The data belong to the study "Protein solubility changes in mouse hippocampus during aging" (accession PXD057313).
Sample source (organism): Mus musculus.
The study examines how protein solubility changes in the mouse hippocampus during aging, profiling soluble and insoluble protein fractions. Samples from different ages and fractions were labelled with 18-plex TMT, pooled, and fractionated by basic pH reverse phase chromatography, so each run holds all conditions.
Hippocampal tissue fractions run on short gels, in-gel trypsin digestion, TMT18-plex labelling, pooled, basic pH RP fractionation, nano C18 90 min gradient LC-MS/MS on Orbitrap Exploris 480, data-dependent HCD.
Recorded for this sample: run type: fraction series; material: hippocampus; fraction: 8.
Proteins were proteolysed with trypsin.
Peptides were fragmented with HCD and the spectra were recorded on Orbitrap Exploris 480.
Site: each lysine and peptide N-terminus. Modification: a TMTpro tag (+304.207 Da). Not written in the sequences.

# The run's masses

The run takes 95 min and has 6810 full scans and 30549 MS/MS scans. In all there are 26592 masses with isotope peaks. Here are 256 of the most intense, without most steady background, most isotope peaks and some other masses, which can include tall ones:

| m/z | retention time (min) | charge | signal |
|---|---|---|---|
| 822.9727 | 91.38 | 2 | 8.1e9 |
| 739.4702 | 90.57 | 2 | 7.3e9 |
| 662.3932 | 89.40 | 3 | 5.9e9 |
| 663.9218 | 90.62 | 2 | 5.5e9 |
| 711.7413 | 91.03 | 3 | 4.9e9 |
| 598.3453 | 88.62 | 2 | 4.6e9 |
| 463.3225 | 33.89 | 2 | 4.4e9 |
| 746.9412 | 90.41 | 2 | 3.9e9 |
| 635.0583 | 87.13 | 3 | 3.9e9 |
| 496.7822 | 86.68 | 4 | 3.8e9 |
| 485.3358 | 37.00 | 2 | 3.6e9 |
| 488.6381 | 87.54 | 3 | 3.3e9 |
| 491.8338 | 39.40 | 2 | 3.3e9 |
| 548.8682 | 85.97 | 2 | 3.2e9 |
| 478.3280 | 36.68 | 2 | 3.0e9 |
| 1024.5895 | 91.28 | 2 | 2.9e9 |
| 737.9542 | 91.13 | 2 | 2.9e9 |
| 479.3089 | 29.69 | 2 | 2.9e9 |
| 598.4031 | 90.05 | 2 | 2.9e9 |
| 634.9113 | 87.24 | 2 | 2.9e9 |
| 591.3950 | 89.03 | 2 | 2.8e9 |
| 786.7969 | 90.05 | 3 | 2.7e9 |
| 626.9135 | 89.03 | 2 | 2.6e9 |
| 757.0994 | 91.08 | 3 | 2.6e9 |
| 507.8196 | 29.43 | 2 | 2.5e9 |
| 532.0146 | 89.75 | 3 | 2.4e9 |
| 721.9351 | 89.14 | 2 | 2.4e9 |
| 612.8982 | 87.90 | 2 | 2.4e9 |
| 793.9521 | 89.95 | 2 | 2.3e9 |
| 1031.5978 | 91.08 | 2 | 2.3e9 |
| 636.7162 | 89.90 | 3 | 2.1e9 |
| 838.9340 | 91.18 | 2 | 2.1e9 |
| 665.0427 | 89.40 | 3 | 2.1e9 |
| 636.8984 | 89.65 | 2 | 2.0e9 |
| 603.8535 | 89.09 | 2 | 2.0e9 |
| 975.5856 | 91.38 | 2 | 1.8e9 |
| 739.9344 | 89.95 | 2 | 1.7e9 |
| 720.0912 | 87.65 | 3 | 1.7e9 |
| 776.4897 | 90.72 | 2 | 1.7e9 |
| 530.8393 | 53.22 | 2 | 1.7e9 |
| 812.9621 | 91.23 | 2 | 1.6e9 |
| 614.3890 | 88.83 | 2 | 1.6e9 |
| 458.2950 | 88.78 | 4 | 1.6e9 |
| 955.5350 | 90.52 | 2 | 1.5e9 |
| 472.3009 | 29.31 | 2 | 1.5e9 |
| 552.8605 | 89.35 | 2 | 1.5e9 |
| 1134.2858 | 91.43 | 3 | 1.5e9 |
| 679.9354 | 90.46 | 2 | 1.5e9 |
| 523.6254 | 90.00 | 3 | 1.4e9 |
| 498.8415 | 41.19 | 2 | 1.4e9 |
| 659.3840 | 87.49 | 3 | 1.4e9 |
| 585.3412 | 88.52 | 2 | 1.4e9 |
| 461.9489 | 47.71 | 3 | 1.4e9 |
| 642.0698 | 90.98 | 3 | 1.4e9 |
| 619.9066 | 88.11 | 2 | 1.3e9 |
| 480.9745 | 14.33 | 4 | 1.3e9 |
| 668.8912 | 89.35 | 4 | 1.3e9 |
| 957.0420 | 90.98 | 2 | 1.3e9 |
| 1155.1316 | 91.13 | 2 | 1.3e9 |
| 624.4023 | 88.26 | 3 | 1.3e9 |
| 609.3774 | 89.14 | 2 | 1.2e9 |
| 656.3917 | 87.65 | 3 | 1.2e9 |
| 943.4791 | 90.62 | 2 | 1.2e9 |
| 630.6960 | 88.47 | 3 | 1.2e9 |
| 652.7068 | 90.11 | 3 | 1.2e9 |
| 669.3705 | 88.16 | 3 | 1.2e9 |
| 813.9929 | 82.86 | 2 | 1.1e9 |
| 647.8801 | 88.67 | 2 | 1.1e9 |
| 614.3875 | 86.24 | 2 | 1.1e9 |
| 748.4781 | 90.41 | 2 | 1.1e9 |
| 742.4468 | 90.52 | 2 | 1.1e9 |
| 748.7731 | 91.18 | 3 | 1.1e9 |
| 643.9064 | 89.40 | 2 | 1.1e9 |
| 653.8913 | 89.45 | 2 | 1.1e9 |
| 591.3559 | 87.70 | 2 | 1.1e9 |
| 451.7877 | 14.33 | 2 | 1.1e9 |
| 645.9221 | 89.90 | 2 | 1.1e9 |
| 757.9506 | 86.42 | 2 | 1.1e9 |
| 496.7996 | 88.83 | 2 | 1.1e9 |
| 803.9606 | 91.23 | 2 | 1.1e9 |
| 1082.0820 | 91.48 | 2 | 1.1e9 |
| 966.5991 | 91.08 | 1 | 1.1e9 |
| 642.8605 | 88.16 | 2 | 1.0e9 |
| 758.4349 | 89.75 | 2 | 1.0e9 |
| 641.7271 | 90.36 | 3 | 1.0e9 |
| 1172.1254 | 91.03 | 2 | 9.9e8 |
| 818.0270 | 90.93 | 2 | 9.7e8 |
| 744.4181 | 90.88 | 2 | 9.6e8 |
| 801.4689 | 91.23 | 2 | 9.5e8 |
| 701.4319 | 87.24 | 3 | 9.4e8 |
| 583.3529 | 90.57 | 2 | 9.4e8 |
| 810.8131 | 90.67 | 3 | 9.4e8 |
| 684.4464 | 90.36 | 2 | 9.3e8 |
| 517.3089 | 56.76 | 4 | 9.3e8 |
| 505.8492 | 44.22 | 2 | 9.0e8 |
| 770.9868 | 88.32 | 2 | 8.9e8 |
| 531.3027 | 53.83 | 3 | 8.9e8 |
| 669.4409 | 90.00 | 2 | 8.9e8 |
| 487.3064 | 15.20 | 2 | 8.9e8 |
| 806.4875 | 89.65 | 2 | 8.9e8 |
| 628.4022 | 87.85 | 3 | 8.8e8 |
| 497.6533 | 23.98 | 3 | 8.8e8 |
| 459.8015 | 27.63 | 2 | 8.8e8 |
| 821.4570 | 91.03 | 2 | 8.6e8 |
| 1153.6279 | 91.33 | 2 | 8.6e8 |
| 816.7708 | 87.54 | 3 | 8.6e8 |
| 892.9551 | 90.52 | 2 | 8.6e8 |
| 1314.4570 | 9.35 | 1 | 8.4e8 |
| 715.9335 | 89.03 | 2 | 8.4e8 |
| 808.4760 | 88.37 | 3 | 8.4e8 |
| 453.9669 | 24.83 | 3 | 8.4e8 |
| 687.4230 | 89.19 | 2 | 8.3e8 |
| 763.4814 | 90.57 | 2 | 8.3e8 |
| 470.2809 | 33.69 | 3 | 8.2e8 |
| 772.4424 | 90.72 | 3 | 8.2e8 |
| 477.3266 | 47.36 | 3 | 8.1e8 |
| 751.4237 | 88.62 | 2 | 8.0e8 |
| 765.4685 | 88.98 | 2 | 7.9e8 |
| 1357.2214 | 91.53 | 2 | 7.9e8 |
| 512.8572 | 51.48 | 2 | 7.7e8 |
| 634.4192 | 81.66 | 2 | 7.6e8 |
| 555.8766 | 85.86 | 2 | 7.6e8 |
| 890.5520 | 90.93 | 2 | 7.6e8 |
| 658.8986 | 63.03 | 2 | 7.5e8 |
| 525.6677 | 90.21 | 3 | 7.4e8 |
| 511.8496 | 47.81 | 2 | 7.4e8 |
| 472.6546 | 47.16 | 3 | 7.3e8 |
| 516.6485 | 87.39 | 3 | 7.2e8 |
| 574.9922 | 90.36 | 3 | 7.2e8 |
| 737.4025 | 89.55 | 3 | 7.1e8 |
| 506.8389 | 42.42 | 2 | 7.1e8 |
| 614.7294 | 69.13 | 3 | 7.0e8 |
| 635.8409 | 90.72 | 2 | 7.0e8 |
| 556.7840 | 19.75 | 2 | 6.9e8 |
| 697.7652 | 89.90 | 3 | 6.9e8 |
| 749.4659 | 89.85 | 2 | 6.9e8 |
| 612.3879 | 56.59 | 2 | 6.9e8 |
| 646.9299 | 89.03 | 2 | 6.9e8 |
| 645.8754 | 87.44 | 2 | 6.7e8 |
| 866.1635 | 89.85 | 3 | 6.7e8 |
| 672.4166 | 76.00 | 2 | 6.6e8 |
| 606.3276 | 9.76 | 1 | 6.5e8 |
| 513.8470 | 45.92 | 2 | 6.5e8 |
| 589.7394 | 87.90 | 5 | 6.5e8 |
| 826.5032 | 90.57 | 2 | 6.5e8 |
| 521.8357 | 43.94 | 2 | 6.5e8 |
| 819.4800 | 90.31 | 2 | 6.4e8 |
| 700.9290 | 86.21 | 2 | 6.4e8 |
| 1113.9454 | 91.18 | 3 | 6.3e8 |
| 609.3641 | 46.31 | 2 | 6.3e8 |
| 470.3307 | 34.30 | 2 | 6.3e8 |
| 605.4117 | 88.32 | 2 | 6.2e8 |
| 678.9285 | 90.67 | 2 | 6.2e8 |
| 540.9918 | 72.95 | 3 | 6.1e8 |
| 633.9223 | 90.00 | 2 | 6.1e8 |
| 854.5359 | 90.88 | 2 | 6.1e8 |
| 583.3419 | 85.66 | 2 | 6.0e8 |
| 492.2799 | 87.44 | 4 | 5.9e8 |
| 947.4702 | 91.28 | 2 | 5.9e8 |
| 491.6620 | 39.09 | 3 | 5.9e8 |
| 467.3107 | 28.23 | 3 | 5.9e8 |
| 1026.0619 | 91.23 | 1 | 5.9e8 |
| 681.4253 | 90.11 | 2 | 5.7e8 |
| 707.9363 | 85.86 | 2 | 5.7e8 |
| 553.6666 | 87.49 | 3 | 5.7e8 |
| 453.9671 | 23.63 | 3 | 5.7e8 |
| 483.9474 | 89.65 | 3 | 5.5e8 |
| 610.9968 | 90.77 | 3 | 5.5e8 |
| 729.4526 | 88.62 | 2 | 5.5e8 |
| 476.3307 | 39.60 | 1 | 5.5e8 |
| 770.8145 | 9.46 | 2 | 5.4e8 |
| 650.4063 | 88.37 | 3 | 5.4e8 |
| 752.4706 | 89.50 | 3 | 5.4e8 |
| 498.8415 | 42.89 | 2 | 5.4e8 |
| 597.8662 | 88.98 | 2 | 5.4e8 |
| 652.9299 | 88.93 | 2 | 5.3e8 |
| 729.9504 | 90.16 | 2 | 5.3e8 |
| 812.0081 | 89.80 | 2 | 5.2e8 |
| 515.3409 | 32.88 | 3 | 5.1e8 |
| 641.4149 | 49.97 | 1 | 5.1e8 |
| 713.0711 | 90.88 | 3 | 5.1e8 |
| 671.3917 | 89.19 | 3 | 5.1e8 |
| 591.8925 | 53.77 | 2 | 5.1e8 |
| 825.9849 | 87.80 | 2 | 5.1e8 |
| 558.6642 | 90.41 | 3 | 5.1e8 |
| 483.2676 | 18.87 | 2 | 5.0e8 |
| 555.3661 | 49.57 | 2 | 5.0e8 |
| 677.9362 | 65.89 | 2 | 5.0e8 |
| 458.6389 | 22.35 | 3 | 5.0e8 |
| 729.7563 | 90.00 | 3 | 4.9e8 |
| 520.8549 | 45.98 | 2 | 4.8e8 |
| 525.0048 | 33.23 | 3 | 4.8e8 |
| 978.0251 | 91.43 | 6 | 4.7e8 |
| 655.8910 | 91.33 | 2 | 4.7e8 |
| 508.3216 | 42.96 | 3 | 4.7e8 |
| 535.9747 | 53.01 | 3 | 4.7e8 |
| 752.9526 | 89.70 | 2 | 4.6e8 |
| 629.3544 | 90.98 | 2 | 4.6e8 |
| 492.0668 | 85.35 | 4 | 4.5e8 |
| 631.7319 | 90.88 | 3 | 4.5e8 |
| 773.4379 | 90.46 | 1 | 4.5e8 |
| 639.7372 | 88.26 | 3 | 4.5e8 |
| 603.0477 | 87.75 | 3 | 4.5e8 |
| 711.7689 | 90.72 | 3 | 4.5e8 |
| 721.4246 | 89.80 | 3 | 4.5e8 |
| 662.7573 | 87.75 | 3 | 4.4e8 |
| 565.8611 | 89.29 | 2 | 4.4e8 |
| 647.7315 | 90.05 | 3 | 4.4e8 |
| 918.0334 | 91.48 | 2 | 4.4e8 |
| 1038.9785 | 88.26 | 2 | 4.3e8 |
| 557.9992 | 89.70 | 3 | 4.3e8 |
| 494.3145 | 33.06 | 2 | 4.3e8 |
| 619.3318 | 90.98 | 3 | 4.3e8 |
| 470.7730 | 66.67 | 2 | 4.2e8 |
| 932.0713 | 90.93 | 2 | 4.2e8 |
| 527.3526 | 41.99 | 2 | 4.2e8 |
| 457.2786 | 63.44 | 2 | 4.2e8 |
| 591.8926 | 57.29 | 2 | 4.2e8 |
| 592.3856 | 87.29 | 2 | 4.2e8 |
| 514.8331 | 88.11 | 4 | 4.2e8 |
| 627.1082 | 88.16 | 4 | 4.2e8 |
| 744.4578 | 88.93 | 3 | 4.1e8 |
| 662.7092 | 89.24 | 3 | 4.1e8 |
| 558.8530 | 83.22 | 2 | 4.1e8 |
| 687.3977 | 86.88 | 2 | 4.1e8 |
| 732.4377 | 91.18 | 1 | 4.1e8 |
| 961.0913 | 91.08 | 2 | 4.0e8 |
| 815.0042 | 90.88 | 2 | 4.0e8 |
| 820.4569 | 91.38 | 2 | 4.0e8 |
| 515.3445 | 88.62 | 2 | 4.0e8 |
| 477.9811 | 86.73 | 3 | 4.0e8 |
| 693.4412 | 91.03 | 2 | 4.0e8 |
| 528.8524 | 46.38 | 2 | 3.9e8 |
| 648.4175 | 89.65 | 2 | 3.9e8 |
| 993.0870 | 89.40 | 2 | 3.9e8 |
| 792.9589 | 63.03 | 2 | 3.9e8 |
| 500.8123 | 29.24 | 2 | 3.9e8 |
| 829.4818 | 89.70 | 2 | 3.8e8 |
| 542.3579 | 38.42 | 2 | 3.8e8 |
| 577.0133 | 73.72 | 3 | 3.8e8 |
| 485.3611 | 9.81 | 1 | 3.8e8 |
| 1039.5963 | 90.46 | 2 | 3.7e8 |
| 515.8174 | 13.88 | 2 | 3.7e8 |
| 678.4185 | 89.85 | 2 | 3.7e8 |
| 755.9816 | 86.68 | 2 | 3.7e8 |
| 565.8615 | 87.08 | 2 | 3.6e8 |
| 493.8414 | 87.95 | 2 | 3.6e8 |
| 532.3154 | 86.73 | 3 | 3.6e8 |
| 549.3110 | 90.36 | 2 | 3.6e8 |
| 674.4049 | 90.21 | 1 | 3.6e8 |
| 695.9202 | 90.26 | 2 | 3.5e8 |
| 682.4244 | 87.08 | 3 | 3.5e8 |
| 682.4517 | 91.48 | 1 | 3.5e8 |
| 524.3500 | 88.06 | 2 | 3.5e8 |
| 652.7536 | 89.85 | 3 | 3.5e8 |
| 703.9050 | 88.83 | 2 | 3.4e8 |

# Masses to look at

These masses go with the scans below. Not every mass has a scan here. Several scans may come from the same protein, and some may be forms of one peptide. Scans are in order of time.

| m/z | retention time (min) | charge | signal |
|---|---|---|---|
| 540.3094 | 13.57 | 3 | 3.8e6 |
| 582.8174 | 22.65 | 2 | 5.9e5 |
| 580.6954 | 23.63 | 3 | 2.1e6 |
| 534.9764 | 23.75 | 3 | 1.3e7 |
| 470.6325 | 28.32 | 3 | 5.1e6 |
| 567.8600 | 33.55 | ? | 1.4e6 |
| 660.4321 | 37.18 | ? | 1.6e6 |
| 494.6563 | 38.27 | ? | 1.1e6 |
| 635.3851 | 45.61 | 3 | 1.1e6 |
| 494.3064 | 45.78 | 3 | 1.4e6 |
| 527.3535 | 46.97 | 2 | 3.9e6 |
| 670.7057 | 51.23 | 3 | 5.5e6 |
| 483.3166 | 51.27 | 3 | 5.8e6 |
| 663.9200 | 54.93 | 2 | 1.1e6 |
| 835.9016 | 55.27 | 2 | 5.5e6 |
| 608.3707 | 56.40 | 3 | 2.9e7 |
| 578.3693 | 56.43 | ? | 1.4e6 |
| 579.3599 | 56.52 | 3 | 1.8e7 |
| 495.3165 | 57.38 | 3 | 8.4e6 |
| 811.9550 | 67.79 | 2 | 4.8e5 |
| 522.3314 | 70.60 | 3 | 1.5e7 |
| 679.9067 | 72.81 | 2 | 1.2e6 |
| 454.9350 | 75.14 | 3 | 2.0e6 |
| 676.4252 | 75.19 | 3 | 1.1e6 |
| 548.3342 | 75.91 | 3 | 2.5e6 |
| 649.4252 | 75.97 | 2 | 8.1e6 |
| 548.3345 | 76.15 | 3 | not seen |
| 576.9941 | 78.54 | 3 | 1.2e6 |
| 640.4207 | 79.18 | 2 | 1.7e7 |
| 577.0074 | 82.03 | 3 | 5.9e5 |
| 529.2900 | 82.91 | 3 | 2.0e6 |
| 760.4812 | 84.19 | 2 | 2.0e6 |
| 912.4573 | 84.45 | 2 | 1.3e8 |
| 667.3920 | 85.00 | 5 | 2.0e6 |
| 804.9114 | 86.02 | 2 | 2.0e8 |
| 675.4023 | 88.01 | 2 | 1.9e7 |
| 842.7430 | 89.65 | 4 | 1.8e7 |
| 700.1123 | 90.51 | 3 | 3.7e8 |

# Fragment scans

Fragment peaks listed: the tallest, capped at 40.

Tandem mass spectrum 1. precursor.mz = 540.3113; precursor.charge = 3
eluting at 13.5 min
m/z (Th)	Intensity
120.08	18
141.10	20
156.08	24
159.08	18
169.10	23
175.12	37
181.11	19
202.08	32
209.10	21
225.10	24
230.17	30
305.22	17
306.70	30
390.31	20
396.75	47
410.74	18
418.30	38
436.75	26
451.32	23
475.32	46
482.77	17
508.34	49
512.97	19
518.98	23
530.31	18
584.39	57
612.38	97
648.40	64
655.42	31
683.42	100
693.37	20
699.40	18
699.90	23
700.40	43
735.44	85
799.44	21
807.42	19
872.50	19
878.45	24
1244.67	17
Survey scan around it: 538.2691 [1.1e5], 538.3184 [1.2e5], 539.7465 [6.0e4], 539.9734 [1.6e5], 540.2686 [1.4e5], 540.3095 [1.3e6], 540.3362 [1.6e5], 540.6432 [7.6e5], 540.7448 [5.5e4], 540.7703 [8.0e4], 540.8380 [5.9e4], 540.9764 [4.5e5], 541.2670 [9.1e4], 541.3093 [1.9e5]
Marked peaks: b_4+ (683.42); b_3+ (612.38); y_5-CH4SO+ (735.44); y_4-CH4SO+ (648.40); a_3+ (584.39); y_2+ (508.34); b_2+ (475.32); b_1+ (418.30); a_4+ (655.42); b_3++ (306.70); y_1+ (451.32); precursor-CH4SO+++ (518.98); y_5+ (799.44); a_1+ (390.31); y_6-CH4SO+ (872.50); b_5++ (410.74); cleaved tag (305.22); b_7++ (482.77)
Match: IGHAHSGM[Oxidation]GK [90%]
From: Synapsin-2 (Syn2, Q64332)

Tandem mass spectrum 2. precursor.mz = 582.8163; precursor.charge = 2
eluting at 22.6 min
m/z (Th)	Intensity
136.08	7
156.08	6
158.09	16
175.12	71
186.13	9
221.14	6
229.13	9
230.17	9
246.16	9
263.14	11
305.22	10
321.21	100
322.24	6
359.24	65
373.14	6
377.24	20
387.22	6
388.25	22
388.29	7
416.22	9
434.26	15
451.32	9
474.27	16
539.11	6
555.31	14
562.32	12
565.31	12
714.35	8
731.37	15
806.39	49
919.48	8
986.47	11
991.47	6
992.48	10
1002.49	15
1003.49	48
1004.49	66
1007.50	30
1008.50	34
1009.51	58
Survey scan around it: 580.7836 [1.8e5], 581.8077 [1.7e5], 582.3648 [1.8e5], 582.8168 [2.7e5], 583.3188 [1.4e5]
Marked peaks: y_1+ (175.12); y_3+ (359.24); b_4+ (806.39); y_4+ (474.27); y_1-NH3+ (158.09); b_1+ (434.26); y_6+ (731.37); b_2+ (562.32); cleaved tag (305.22); y_2-NH3+ (229.13); y_2+ (246.16); b_5+ (919.48); y_6-NH3+ (714.35); QED internal (373.14)
Match: EQEDLAR [99%]
From: ADP-ribosylation factor GTPase-activating protein 3 (Arfgap3, Q9D8S3)

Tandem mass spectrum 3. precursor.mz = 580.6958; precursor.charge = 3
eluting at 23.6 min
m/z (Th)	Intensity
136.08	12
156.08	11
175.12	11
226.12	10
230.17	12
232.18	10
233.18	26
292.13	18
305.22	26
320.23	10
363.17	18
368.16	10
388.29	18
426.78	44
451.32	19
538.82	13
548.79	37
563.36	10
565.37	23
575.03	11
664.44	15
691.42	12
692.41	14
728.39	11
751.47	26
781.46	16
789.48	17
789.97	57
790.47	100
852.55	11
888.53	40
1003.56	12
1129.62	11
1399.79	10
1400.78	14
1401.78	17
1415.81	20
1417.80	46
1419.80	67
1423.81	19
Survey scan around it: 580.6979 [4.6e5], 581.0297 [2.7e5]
Marked peaks: b_2++ (426.78); y_5+ (888.53); y_4+ (751.47); cleaved tag (305.22); y_2+ (565.37); y_1+ (451.32); y_3+ (664.44); b_4++ (538.82); y_6+ (1003.56); b_2+ (852.55)
Match: KDHSVNK [99%]
From: Lymphocyte antigen 6H (Ly6h, Q9WUC3)

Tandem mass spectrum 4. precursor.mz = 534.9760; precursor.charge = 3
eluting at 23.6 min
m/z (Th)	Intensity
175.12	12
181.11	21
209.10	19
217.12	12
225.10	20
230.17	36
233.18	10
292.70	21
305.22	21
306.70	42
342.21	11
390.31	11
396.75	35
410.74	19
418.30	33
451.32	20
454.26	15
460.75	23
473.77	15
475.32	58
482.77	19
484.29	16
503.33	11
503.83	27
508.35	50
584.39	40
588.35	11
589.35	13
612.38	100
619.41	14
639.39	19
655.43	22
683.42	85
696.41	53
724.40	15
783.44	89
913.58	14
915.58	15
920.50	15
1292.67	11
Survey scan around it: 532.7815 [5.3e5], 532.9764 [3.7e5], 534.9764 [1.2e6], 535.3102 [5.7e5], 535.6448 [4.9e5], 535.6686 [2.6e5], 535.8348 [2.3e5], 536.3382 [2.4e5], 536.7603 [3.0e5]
Compared with scan 1, the neutral mass is about 16.01 Da lighter. Recurring here: scan 1's b_2+, b_3+, b_3++, b_4+, b_5++, b_7++, y_1+ and y_2+. Moved by the same mass: scan 1's y_5+ to 783.44.
Marked peaks: b_3+ (612.38); y_5+ (783.44); b_4+ (683.42); b_2+ (475.32); y_4+ (696.41); y_2+ (508.35); b_3++ (306.70); a_3+ (584.39); b_1+ (418.30); y_6++ (460.75); a_4+ (655.43); cleaved tag (305.22); HA-CO internal (181.11); y_1+ (451.32); HS internal (225.10); HA internal (209.10); y_3+ (639.39); b_7++ (482.77); b_5++ (410.74); b_6++ (454.26); y_6+ (920.50); b_7-H2O++ (473.77); b_4++ (342.21); a_1+ (390.31)
Match: IGHAHSGMGK [99%]
From: Synapsin-2 (Syn2, Q64332)

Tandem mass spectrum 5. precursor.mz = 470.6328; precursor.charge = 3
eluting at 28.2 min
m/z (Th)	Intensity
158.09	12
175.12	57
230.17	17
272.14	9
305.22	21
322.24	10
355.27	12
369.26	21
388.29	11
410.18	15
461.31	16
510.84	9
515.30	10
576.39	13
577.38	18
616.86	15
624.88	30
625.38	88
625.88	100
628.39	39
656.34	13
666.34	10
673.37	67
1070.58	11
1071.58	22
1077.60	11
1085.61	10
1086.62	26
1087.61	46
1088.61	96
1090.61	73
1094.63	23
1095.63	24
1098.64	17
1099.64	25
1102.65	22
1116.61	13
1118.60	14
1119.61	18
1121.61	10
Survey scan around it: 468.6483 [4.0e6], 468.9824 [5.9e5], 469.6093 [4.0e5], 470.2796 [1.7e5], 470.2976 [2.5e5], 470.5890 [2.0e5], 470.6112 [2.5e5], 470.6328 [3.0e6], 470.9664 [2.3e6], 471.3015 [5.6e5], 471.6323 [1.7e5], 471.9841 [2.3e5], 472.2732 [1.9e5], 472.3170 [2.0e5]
Marked peaks: y_6+ (673.37); y_1+ (175.12); cleaved tag (305.22); b_1++ (369.26); b_3++ (461.31); y_6-NH3+ (656.34); y_1-NH3+ (158.09); y_2-NH3+ (272.14); b_4++ (510.84)
Match: KPSVTNR [95%]
From: SNF-related serine/threonine-protein kinase (Snrk, Q8VDU5)

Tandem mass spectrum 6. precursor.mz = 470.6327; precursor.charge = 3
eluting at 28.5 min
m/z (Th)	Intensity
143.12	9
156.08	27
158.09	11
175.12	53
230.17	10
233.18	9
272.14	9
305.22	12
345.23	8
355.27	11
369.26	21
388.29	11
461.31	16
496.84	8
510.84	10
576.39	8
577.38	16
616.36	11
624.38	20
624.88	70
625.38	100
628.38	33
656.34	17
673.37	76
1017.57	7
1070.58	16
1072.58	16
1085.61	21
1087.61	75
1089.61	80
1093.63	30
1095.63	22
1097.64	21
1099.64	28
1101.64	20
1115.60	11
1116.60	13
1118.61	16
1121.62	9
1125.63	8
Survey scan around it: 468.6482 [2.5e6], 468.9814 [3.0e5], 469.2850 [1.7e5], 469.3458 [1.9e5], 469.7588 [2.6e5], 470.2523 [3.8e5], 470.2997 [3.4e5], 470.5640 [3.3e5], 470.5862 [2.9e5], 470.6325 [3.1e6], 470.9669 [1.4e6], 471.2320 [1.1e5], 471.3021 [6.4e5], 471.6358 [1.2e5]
The same precursor as scan 5 and at about the same time. Recurring here: that scan's b_1++, b_3++, b_4++, y_1+ and y_6+.
Marked peaks: y_6+ (673.37); y_1+ (175.12); b_1++ (369.26); y_6-NH3+ (656.34); b_3++ (461.31); cleaved tag (305.22); y_1-NH3+ (158.09); b_4++ (510.84); y_2-NH3+ (272.14)
Match: KPSVTNR [95%]
From: SNF-related serine/threonine-protein kinase (Snrk, Q8VDU5)

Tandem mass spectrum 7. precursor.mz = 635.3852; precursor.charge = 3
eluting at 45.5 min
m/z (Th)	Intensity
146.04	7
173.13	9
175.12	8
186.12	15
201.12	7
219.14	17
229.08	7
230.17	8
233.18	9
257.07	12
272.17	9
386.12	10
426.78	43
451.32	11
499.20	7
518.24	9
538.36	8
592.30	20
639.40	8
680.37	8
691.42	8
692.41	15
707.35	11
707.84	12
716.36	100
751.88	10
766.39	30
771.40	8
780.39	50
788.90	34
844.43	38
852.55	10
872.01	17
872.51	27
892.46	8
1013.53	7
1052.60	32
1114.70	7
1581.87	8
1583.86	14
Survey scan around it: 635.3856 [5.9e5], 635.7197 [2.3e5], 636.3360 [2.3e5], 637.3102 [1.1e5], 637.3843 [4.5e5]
Marked peaks: b_2++ (426.78); y_8+ (1052.60); y_1+ (451.32); b_2+ (852.55); y_2+ (538.36); y_3+ (639.40)
Match: KDPSASATSK [90%]
From: Matrin-3 (Matr3, Q8K310)

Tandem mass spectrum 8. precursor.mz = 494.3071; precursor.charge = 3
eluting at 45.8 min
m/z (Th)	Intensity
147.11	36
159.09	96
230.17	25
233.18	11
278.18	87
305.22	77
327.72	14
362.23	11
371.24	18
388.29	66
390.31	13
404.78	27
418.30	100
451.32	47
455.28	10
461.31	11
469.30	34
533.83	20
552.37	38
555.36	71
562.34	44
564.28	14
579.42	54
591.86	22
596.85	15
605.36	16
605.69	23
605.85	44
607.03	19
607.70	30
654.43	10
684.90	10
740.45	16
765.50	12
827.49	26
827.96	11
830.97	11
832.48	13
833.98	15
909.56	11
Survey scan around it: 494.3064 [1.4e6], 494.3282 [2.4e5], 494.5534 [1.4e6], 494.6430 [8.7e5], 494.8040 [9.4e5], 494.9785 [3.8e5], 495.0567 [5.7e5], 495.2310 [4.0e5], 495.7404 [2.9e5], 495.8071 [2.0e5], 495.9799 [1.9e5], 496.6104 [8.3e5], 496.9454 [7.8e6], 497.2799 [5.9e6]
Marked peaks: b_1+ (418.30); b_2++ (278.18); cleaved tag (305.22); b_2+ (555.36); y_1+ (451.32); y_2+ (552.37); y_5+ (827.49); b_4++ (371.24); y_4+ (740.45); b_3++ (327.72); a_1+ (390.31); b_4-H2O++ (362.23); b_3+ (654.43)
Match: IHVSSTTK [99%]
From: Atrial natriuretic peptide receptor 2 (Npr2, Q6VVW5)

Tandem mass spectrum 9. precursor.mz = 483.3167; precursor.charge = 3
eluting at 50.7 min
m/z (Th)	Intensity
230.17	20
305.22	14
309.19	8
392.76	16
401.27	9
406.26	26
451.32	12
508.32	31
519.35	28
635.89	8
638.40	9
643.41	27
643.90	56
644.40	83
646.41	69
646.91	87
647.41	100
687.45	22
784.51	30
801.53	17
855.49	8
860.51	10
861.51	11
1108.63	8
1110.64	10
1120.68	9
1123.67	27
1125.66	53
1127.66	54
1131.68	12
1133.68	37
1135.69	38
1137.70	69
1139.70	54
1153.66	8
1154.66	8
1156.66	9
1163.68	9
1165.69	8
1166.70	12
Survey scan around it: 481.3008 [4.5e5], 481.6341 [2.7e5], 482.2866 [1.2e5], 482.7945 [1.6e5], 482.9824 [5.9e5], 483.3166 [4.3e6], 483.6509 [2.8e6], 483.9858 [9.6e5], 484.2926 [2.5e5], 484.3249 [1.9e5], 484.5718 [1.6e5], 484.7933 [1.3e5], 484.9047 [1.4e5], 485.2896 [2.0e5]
Marked peaks: b_3+ (647.41); y_4-NH3+ (784.51); b_2+ (519.35); b_1+ (406.26); y_3-NH3+ (687.45); y_4+ (801.53); y_4-NH3++ (392.76); cleaved tag (305.22); y_1+ (451.32); y_4++ (401.27)
Match: TIQPPRK [90%]
From: Leukocyte surface antigen CD47 (Cd47, A0A2R8W6P0)

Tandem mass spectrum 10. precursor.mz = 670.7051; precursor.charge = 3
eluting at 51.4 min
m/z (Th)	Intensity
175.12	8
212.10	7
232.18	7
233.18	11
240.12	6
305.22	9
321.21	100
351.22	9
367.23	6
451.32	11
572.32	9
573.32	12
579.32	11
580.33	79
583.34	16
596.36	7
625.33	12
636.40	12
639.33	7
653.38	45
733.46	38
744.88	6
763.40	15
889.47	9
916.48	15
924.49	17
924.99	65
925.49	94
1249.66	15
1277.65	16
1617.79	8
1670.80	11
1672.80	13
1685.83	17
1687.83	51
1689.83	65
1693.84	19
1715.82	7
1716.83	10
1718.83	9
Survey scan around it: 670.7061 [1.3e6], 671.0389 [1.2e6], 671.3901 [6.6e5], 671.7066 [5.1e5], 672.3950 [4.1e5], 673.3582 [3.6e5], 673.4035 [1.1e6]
Marked peaks: y_5+ (733.46); b_9+ (1277.65); a_9+ (1249.66); b_4-NH3+ (763.40); y_4+ (636.40); y_1+ (451.32); cleaved tag (305.22); b_9++ (639.33); b_12++ (744.88); y_5++ (367.23)
Match: GMMRPNASQPGGAK [90%]
From: IQ motif and SEC7 domain-containing protein 2 (Iqsec2, Q5DU25)

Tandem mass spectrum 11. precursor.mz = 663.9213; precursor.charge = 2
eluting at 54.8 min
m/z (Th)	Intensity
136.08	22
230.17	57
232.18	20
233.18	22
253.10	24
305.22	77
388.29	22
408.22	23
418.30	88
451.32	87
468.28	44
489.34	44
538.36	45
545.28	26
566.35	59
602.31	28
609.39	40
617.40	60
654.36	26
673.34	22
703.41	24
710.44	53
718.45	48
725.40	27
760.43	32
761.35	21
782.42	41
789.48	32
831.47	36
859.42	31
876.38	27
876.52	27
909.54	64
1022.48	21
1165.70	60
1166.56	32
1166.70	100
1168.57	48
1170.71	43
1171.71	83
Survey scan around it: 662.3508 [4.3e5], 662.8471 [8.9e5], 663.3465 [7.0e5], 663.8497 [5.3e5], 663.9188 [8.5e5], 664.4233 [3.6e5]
Marked peaks: b_1+ (418.30); y_1+ (451.32); cleaved tag (305.22); y_6+ (909.54); b_3+ (617.40); y_4+ (710.44); b_4+ (718.45); y_2+ (538.36); b_2+ (489.34); y_3+ (609.39); b_5+ (789.48); b_6+ (876.52)
Match: LAQTASK [99%]
From: Adenomatous polyposis coli protein (Apc, Q61315)

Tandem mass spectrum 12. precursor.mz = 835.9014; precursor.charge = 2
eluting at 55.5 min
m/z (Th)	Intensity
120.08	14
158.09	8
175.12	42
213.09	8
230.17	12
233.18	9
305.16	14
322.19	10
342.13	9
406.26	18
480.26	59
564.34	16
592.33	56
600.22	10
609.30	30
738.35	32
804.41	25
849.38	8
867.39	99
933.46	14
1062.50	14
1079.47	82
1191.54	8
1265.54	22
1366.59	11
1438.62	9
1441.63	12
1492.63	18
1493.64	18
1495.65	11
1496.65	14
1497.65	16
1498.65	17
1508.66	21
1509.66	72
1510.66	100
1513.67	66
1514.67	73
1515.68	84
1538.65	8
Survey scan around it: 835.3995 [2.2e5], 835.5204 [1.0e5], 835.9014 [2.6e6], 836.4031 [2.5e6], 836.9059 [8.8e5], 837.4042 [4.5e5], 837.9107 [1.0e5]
Marked peaks: y_7+ (867.39); y_9+ (1079.47); y_4+ (480.26); b_3+ (592.33); y_1+ (175.12); y_6+ (738.35); y_5+ (609.30); b_5+ (804.41); y_11+ (1265.54); b_1+ (406.26); a_3+ (564.34); y_2-NH3+ (305.16); b_7+ (1062.50); b_6+ (933.46); imm. F (120.08); y_2+ (322.19); PDEEE internal (600.22); EPD internal (342.13); y_7-H2O+ (849.38); b_8+ (1191.54); y_1-NH3+ (158.09); PD internal (213.09)
Match: TGEPDEEEGTFR [99%]
From: Phospholemman (Fxyd1, Q9Z239)

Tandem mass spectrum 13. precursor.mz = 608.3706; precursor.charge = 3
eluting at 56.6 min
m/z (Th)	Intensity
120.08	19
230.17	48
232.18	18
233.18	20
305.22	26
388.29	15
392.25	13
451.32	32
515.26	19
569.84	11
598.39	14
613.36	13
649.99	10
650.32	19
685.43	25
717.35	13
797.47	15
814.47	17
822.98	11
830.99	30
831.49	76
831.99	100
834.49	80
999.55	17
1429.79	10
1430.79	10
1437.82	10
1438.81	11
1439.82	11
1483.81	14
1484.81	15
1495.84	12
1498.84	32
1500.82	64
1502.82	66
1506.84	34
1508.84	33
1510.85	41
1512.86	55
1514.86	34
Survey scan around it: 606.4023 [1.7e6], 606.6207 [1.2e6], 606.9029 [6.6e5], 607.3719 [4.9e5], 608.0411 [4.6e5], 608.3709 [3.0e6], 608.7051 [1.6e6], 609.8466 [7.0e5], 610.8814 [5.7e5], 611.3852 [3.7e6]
Marked peaks: y_1+ (451.32); cleaved tag (305.22); y_3+ (685.43); imm. F (120.08); y_6+ (999.55); y_4+ (814.47); y_2+ (598.39); b_6++ (613.36); b_1+ (392.25); b_5++ (569.84)
Match: SKGQESFK [90%]
From: Nucleophosmin (Npm1, Q61937)

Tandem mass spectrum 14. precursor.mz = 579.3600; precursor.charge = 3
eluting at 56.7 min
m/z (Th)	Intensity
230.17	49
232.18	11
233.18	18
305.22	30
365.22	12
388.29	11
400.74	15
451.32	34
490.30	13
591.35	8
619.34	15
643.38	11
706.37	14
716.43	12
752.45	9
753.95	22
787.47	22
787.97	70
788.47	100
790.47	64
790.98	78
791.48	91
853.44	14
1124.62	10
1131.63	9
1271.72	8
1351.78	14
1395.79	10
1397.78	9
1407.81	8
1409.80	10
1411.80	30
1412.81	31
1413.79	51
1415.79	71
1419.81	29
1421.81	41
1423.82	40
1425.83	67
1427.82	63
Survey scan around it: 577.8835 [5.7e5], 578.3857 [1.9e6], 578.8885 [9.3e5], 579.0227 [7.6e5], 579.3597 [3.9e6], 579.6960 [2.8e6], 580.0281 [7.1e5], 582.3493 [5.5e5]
Marked peaks: y_1+ (451.32); cleaved tag (305.22); b_3+ (619.34); b_5+ (853.44); b_4+ (706.37); b_2+ (490.30); b_6++ (643.38); a_3+ (591.35)
Match: GQESFKK [90%]
From: Nucleophosmin (Npm1, Q61937)

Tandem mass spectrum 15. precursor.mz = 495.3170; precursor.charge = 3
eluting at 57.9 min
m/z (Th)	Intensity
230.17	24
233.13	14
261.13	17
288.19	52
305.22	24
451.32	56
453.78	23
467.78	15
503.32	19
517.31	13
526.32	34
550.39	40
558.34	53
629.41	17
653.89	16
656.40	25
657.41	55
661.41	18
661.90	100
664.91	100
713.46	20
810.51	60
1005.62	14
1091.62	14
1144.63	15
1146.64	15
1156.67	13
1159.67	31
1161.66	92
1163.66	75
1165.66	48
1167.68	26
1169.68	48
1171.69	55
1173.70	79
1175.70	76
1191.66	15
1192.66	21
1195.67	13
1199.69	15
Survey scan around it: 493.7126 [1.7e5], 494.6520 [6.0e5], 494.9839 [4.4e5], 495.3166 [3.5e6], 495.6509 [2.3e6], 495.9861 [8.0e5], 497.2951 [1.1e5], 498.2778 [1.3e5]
Marked peaks: y_4+ (810.51); y_1+ (451.32); b_3-NH3+ (657.41); b_2-NH3+ (558.34); b_2++ (288.19); y_2+ (550.39); cleaved tag (305.22); y_3+ (713.46); b_5++ (467.78); b_6++ (517.31)
Match: NRVPYVK [99%]
From: Kinesin heavy chain isoform 5C (Kif5c, P28738) (or a close relative)

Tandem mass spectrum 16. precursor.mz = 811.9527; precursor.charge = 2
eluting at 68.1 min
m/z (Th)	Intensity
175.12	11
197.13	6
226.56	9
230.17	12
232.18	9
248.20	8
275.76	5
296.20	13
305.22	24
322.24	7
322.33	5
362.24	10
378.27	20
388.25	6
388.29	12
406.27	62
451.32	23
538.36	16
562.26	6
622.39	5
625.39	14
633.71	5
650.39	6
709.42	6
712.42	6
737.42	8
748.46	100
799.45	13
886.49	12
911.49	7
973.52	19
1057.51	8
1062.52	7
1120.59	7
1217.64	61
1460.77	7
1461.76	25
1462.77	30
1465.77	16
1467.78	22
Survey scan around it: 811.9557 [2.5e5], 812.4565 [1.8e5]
Marked peaks: b_1+ (406.27); y_9+ (1217.64); cleaved tag (305.22); y_1+ (451.32); a_1+ (378.27); y_7+ (973.52); y_2+ (538.36); y_3+ (625.39); y_5+ (799.45); y_6+ (886.49); b_4+ (737.42); b_6+ (911.49); y_8+ (1120.59); y_4+ (712.42); a_4+ (709.42); b_3+ (650.39); a_3+ (622.39)
Match: TPFSSSSSSK [99%]
From: Adenomatous polyposis coli protein (Apc, Q61315)

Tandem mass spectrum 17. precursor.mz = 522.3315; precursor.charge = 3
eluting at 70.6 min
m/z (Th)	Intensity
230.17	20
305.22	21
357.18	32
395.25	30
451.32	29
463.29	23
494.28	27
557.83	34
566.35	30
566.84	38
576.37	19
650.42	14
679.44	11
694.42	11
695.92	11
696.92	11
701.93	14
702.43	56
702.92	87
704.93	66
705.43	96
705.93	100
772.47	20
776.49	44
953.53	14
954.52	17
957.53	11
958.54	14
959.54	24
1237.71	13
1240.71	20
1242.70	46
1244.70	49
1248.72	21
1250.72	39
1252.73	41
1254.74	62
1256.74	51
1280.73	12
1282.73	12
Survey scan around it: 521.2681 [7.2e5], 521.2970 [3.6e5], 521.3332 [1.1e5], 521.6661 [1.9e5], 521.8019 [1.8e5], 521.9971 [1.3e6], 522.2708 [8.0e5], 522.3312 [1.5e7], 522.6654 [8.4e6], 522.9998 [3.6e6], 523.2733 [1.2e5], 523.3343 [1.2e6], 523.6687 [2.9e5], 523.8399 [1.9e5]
Marked peaks: y_4+ (776.49); b_8++ (557.83); b_5++ (395.25); y_2+ (566.35); y_1+ (451.32); b_2+ (463.29); cleaved tag (305.22); b_5-NH3+ (772.47); b_3+ (576.37); y_3+ (679.44)
Match: SALGRPLDK [99%]
From: Programmed cell death 6-interacting protein (Pdcd6ip, Q9WU78)

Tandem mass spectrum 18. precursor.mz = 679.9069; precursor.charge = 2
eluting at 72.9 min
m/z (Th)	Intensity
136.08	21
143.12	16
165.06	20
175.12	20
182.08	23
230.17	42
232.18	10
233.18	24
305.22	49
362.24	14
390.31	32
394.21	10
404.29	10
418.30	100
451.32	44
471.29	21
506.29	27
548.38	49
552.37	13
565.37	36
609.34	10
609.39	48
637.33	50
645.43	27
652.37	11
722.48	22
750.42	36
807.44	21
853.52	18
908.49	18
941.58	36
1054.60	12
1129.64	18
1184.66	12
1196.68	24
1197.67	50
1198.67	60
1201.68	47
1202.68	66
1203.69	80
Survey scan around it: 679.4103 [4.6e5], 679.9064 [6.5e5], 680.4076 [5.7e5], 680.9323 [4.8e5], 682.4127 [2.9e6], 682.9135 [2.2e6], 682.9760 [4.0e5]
Marked peaks: b_4+ (637.33); cleaved tag (305.22); y_3+ (609.39); y_1+ (451.32); b_5+ (750.42); b_3+ (506.29); y_4+ (722.48); b_6+ (807.44); y_5+ (853.52); b_7+ (908.49); b_1+ (362.24); y_2+ (552.37); a_4+ (609.34)
Match: GGSMLGTK [99%]
From: ATP-dependent 6-phosphofructokinase, liver type (Pfkl, P12382)

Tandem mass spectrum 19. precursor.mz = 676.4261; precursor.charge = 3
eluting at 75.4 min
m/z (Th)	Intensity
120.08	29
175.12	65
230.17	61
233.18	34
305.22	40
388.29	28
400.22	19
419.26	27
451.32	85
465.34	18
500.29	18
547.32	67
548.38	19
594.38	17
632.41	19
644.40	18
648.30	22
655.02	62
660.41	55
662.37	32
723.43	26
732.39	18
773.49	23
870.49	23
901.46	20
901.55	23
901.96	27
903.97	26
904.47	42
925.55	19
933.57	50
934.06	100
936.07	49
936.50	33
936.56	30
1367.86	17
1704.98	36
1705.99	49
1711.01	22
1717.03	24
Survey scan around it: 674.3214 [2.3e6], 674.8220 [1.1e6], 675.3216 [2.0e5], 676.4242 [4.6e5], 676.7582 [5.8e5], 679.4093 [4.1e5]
Marked peaks: y_1+ (451.32); b_2+ (547.32); b_3+ (660.41); cleaved tag (305.22); b_1+ (419.26); b_5+ (901.55); b_4+ (773.49); a_3+ (632.41); y_6+ (1367.86)
Match: NQILQNEKK [99%]
From: Myosin-10 (Myh10, Q61879)

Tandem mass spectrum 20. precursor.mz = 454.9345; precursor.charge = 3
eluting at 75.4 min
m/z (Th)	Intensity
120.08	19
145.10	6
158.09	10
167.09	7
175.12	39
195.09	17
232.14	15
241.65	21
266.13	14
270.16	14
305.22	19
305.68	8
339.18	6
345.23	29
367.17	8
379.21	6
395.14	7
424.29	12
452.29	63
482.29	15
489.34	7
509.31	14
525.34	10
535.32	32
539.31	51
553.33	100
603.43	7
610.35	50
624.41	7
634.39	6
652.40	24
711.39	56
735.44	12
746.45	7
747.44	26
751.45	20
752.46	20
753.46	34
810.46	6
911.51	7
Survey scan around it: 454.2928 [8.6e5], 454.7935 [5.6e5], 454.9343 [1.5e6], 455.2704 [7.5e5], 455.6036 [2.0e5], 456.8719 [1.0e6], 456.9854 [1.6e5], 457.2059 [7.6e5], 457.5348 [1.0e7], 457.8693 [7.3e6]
Marked peaks: b_2+ (553.33); b_1+ (452.29); y_7+ (711.39); y_5+ (539.31); y_6+ (610.35); y_1+ (175.12); b_4+ (753.46); b_2-H2O+ (535.32); y_3+ (345.23); b_3+ (652.40); y_4++ (241.65); imm. F (120.08); cleaved tag (305.22); GH internal (195.09); y_4+ (482.29); y_2+ (232.14); AGH internal (266.13); y_5++ (270.16); b_4-H2O+ (735.44); a_1+ (424.29); y_1-NH3+ (158.09); a_2+ (525.34); y_6++ (305.68); TAGH internal (367.17); a_3+ (624.41); GH-CO internal (167.09); y_9+ (911.51); AGHL internal (379.21); b_3-H2O+ (634.39); y_8+ (810.46)
Match: FTVTAGHLGR [99%]
From: Zinc finger ZZ-type and EF-hand domain-containing protein 1 (Zzef1, Q5SSH7)

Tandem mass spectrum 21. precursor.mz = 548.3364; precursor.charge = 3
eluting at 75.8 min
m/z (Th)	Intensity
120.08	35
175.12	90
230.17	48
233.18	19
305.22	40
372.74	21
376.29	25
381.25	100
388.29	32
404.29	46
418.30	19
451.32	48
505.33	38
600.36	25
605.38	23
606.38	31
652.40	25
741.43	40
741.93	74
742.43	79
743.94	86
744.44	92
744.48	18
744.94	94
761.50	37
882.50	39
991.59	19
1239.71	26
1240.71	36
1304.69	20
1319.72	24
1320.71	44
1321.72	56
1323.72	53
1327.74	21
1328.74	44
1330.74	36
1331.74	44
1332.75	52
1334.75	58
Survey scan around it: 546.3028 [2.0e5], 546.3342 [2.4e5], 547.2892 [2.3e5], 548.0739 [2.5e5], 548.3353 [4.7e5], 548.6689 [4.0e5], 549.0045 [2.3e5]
Marked peaks: y_4++ (381.25); y_1+ (175.12); b_1+ (404.29); cleaved tag (305.22); b_5+ (882.50); b_2+ (505.33); y_4+ (761.50); y_8+ 13C (1240.71); imm. F (120.08); y_8+ (1239.71); b_3+ (652.40); a_1+ (376.29); y_4-NH3++ (372.74); y_6+ (991.59); y_4-NH3+ (744.48)
Match: VTFTEPGKR [98%]
From: Envelope protein (F630007L15Rik, Q3U4K5)

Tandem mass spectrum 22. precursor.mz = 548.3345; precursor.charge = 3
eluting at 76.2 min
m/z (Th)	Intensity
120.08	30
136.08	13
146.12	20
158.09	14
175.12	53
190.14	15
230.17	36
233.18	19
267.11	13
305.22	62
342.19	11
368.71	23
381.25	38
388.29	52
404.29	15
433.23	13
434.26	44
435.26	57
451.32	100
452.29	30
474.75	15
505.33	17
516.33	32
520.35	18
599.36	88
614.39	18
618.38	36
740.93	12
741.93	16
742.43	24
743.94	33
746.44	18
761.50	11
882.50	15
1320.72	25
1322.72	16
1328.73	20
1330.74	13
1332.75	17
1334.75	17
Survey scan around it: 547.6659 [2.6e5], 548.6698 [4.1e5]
The same precursor as scan 21 and at about the same time. The peaks in common include scan 21's b_1+, b_2+, b_5+, y_1+, y_4+ and y_4++.
Marked peaks: cleaved tag (305.22); y_1+ (175.12); y_4++ (381.25); imm. F (120.08); b_2+ (505.33); b_1+ (404.29); b_5+ (882.50); y_1-NH3+ (158.09); y_4+ (761.50)
Match: VTFTEPGKR [98%]
From: Envelope protein (F630007L15Rik, Q3U4K5)

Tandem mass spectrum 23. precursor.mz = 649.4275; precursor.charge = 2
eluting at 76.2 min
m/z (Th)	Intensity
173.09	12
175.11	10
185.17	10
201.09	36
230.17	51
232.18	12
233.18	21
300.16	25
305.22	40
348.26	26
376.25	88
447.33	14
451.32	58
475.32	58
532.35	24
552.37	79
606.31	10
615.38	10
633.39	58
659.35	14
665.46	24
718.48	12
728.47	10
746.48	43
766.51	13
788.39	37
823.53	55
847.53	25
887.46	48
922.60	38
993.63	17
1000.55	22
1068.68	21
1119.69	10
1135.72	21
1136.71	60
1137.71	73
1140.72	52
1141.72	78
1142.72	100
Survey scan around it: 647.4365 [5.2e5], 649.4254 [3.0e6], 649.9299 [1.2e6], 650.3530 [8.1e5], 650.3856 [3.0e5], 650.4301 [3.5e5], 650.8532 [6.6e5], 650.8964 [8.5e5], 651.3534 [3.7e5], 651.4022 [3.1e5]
Marked peaks: b_1+ (376.25); y_2+ (552.37); y_1+ (451.32); b_4+ (633.39); b_2+ (475.32); y_5+ (823.53); b_5+ (746.48); cleaved tag (305.22); y_6+ (922.60); a_1+ (348.26); b_6+ (847.53); b_3+ (532.35); y_3+ (665.46); a_2+ (447.33); y_4+ (766.51); a_5+ (718.48); b_4-H2O+ (615.38); b_5-H2O+ (728.47)
Match: AVGTITK [99%]
From: GTP-binding protein 1 (Gtpbp1, O08582)

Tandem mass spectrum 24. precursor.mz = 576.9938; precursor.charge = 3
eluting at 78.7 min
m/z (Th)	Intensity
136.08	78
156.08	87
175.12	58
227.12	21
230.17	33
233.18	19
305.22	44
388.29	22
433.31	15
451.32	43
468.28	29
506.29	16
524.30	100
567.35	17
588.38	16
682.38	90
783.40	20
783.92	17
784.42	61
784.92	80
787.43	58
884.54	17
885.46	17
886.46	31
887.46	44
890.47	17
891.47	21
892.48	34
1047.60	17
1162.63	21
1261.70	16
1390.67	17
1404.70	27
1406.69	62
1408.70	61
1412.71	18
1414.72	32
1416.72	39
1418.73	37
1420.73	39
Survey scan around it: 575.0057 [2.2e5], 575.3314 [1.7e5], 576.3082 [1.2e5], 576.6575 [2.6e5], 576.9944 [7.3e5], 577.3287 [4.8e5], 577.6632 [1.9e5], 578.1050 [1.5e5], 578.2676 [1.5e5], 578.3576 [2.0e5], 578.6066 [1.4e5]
Marked peaks: y_6++ (524.30); b_3+ (682.38); imm. Y (136.08); y_1+ (175.12); cleaved tag (305.22); b_1+ (468.28); y_7+ (1162.63); b_2+ (567.35); y_5+ (884.54); y_6+ (1047.60); y_8+ (1261.70)
Match: YVDYGGYKR [99%]
From: A-kinase anchor protein 1, mitochondrial (Akap1, O08715)

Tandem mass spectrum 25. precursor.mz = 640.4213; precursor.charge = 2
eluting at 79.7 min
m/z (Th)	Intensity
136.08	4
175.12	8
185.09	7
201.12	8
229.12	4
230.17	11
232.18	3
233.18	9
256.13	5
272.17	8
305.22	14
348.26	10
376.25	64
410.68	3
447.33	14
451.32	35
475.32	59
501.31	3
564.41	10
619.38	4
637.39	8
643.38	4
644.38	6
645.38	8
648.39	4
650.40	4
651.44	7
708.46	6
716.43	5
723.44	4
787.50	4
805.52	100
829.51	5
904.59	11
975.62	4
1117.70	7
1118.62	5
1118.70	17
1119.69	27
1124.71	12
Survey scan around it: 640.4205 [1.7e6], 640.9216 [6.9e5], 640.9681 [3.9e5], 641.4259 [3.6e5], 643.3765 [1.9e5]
Marked peaks: y_5+ (805.52); b_1+ (376.25); b_2+ (475.32); y_1+ (451.32); a_2+ (447.33); cleaved tag (305.22); y_6+ (904.59); a_1+ (348.26); y_2+ (564.41); SI internal (201.12); y_3+ (651.44); y_4+ (708.46); b_5+ (716.43); b_6+ (829.51); y_5-H2O+ (787.50)
Match: AVPGSIK [50%]; alternatively AVPGSLK [50%]
These differ only by I and L, which have the same mass.
From: Sphingomyelin phosphodiesterase 3 (Smpd3, Q9JJY3) (or a close relative)

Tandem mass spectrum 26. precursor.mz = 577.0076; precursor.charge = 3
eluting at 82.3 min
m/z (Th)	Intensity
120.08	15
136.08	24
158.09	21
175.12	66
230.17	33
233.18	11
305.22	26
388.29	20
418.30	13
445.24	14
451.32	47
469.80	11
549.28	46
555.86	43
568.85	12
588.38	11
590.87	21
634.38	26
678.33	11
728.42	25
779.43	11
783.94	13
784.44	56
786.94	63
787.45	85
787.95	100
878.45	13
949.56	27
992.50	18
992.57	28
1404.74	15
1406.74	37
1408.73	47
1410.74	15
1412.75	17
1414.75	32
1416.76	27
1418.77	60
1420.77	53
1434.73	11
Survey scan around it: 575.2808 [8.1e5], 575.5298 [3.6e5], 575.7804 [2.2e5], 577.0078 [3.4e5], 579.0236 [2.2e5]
Marked peaks: y_1+ (175.12); y_5+ (549.28); b_6++ (634.38); cleaved tag (305.22); b_8++ (728.42); y_1-NH3+ (158.09); b_5++ (590.87); y_9+ (992.50); y_8+ (878.45); b_3++ (469.80); y_6+ (678.33)
Match: KNSLESMGVR [99%]
From: Proteasome adapter and scaffold protein ECM29 (Ecpas, Q6PDI5)

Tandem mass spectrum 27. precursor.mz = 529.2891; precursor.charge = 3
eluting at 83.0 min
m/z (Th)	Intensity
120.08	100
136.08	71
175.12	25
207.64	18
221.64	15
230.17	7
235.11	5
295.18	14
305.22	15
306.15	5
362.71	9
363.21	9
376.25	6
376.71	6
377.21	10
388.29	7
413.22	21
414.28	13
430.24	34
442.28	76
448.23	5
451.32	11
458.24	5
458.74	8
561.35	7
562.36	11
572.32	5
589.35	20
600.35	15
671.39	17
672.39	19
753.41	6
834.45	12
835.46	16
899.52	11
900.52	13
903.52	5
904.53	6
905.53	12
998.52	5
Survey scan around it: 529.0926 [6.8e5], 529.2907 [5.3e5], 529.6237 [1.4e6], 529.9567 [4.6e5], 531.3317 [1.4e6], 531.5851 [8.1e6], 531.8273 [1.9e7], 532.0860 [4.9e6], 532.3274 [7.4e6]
Marked peaks: imm. F (120.08); b_1+ (442.28); imm. Y (136.08); y_4+ (430.24); y_1+ (175.12); y_4-NH3+ (413.22); b_2+ (589.35); y_7+ (671.39); y_6+ (600.35); cleaved tag (305.22); b_1++ (221.64); b_2++ (295.18); a_1+ (414.28); y_8+ (834.45); a_2+ (561.35); b_3++ (376.71); YA internal (235.11); YAA internal (306.15); b_4++ (458.24)
Match: HFYYAAVPSAR [99%]
From: Polypeptide N-acetylgalactosaminyltransferase 2 (Galnt2, Q6PB93)

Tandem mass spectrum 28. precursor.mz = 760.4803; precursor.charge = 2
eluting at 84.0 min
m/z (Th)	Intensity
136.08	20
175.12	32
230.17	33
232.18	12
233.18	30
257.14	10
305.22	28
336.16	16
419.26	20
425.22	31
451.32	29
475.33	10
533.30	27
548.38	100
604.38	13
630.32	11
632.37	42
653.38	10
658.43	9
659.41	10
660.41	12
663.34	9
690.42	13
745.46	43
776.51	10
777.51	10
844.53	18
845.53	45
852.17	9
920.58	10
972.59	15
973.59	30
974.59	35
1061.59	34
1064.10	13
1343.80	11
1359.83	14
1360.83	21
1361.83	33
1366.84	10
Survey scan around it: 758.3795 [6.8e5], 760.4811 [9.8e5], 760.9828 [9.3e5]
Marked peaks: y_2+ (548.38); b_4+ (745.46); b_3+ (632.37); y_1+ (451.32); cleaved tag (305.22); b_2+ (533.30); b_1+ (419.26); b_5+ (844.53); b_6+ (972.59); a_3+ (604.38); y_3-NH3+ (659.41); y_3-H2O+ (658.43)
Match: NNVLVQPK [99%]
From: Small G protein signaling modulator 2 (Sgsm2, Q80U12)

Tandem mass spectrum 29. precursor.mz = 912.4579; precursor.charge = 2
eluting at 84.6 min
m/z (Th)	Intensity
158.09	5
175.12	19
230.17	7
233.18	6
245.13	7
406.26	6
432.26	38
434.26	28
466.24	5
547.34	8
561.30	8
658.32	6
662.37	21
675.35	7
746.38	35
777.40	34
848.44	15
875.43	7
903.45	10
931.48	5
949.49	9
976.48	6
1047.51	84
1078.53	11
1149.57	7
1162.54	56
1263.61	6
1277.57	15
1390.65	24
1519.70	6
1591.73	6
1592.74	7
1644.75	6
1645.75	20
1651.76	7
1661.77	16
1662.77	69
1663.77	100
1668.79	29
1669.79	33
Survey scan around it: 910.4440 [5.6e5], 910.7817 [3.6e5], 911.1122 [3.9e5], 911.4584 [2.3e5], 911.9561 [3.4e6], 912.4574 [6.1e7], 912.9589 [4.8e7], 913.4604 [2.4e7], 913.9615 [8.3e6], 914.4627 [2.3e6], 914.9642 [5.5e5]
Marked peaks: y_10+ (1047.51); y_11+ (1162.54); y_4+ (432.26); y_7+ (746.38); b_4+ (777.40); b_1+ (434.26); y_13+ (1390.65); b_3+ (662.37); y_1+ (175.12); b_5+ (848.44); y_12+ (1277.57); b_7+ (1078.53); precursor-H2O++ (903.45); b_6+ (949.49); b_2+ (547.34); y_5+ (561.30); y_8+ (875.43); b_8+ (1149.57); y_2-NH3+ (245.13); y_6+ (675.35); a_1+ (406.26); y_6-NH3+ (658.32); y_9+ (976.48); b_9+ (1263.61); y_1-NH3+ (158.09); b_6-H2O+ (931.48)
Match: ELDDATEANEGLSR [99%]
From: Myosin-10 (Myh10, Q61879)

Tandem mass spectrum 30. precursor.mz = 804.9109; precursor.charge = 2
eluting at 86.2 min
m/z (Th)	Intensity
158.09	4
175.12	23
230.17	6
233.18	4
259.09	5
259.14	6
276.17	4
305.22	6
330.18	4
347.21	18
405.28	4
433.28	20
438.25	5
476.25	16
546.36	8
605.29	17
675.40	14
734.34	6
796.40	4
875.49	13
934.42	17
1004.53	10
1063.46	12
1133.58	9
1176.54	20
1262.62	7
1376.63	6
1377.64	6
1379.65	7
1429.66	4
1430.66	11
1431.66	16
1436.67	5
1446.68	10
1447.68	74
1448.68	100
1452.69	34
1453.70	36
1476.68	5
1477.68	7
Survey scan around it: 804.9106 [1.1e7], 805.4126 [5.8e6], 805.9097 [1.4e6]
Marked peaks: y_1+ (175.12); b_1+ (433.28); y_10+ (1176.54); y_3+ (347.21); y_5+ (605.29); y_8+ (934.42); y_4+ (476.25); b_3+ (675.40); b_5+ (875.49); y_9+ (1063.46); b_6+ (1004.53); b_7+ (1133.58); b_2+ (546.36); b_8+ (1262.62); cleaved tag (305.22); y_6+ (734.34); y_2-NH3+ (259.14); EE internal (259.09); a_1+ (405.28); precursor-NH3++ (796.40); y_3-NH3+ (330.18); y_2+ (276.17); y_1-NH3+ (158.09)
Match: QLEEAEEEATR [99%]
From: Myosin-10 (Myh10, Q61879)

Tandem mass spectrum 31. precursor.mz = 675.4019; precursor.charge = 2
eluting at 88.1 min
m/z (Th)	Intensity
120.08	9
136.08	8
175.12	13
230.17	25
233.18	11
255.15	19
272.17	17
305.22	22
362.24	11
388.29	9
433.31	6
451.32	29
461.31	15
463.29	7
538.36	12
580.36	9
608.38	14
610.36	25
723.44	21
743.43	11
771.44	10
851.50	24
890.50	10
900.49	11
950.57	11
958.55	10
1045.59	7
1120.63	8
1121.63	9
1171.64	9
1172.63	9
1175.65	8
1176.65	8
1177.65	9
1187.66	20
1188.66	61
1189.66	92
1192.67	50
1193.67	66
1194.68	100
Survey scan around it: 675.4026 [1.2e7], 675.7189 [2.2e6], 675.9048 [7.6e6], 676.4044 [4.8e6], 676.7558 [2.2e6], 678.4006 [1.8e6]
Marked peaks: b_3+ (610.36); b_5+ (851.50); cleaved tag (305.22); b_4+ (723.44); y_2-NH3+ (255.15); y_2+ (272.17); y_1+ (175.12); b_6+ (950.57); y_8+ (958.55); imm. F (120.08); b_2+ (463.29)
Match: SAFLQVQPR [99%]
From: Calmodulin-regulated spectrin-associated protein 3 (Camsap3, Q80VC9)

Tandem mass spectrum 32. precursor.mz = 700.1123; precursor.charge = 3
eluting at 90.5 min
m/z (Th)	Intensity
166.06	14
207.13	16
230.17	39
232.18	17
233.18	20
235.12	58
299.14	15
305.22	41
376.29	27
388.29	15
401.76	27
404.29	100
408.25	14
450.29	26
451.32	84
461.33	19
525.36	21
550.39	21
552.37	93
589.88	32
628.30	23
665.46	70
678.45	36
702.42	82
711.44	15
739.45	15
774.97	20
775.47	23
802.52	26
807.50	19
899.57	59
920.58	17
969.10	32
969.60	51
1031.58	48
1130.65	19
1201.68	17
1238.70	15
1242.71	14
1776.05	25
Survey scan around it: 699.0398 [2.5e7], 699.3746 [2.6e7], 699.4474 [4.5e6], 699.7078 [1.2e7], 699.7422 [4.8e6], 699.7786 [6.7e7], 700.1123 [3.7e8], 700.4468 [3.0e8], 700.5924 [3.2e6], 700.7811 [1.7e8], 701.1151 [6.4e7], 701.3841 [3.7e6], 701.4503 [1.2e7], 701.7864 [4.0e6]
Marked peaks: y_1+ (451.32); cleaved tag (305.22); y_4+ (678.45); b_5++ (589.88); b_9++ 13C (775.47); y_2+ (550.39); b_4++ (525.36); b_9++ (774.97); b_3++ (461.33); y_5+ (807.50); y_6+ (920.58); b_8++ (739.45)
Match: AKLQELEGAVK [99%]
From: Myosin-10 (Myh10, Q61879)

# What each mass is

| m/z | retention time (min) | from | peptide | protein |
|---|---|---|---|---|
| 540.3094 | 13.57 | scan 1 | IGHAHSGM[Oxidation]GK | Syn2 |
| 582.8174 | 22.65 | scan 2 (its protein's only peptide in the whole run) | EQEDLAR | Arfgap3 (rests on one peptide) |
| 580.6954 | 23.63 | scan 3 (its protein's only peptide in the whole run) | KDHSVNK | Ly6h (rests on one peptide) |
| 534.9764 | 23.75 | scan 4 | IGHAHSGMGK | Syn2 |
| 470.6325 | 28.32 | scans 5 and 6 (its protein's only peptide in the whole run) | KPSVTNR | Snrk (rests on one peptide) |
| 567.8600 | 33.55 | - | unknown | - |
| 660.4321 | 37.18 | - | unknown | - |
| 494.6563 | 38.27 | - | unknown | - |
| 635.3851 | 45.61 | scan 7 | KDPSASATSK | Matr3 |
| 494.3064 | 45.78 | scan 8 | IHVSSTTK | Npr2 |
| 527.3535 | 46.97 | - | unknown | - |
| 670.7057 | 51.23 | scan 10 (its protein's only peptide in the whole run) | GMMRPNASQPGGAK | Iqsec2 (rests on one peptide) |
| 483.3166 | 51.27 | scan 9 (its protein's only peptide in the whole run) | TIQPPRK | Cd47 (rests on one peptide) |
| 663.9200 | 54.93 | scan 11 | LAQTASK | Apc |
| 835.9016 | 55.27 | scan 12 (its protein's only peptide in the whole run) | TGEPDEEEGTFR | Fxyd1 (rests on one peptide) |
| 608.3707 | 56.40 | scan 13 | SKGQESFK | Npm1 |
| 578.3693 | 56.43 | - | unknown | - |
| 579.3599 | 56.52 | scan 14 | GQESFKK | Npm1 |
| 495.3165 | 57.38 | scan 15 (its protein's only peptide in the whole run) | NRVPYVK | Kif5c (or a close relative) (rests on one peptide) |
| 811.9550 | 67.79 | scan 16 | TPFSSSSSSK | Apc |
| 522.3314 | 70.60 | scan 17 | SALGRPLDK | Pdcd6ip |
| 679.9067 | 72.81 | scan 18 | GGSMLGTK | Pfkl |
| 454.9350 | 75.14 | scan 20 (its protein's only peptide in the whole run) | FTVTAGHLGR | Zzef1 (rests on one peptide) |
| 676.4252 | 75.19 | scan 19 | NQILQNEKK | Myh10 |
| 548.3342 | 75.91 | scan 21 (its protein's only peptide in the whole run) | VTFTEPGKR | Envelope protein (Q3U4K5) (rests on one peptide) |
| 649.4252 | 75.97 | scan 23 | AVGTITK | Gtpbp1 |
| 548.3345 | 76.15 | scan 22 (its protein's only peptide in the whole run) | VTFTEPGKR | Envelope protein (Q3U4K5) (rests on one peptide) |
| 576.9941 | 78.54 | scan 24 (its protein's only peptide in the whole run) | YVDYGGYKR | Akap1 (rests on one peptide) |
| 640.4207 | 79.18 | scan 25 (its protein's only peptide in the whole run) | AVPGSIK (I or L uncertain) | Smpd3 (or a close relative) (rests on one peptide) |
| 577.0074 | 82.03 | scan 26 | KNSLESMGVR | Ecpas |
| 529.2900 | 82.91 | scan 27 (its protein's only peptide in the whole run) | HFYYAAVPSAR | Galnt2 (rests on one peptide) |
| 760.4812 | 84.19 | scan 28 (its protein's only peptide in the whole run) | NNVLVQPK | Sgsm2 (rests on one peptide) |
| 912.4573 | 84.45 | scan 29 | ELDDATEANEGLSR | Myh10 |
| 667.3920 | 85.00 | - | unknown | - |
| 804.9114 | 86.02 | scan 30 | QLEEAEEEATR | Myh10 |
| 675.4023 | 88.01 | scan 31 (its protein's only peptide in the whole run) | SAFLQVQPR | Camsap3 (rests on one peptide) |
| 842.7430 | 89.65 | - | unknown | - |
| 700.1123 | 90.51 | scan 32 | AKLQELEGAVK | Myh10 |

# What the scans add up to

- Scans 11 and 16: 2 peptides of Adenomatous polyposis coli protein (Apc, Q61315). These scans cover residues 1592-1598 and 2762-2771 of its 2845 residues.
- Scans 13 and 14: 2 peptides of Nucleophosmin (Npm1, Q61937). These scans cover residues 220-228 of its 292 residues.
- Scans 19, 29, 30 and 32: 4 peptides of Myosin-10 (Myh10, Q61879). These scans cover residues 938-946, 1799-1809, 1885-1895 and 1906-1919 of its 1976 residues.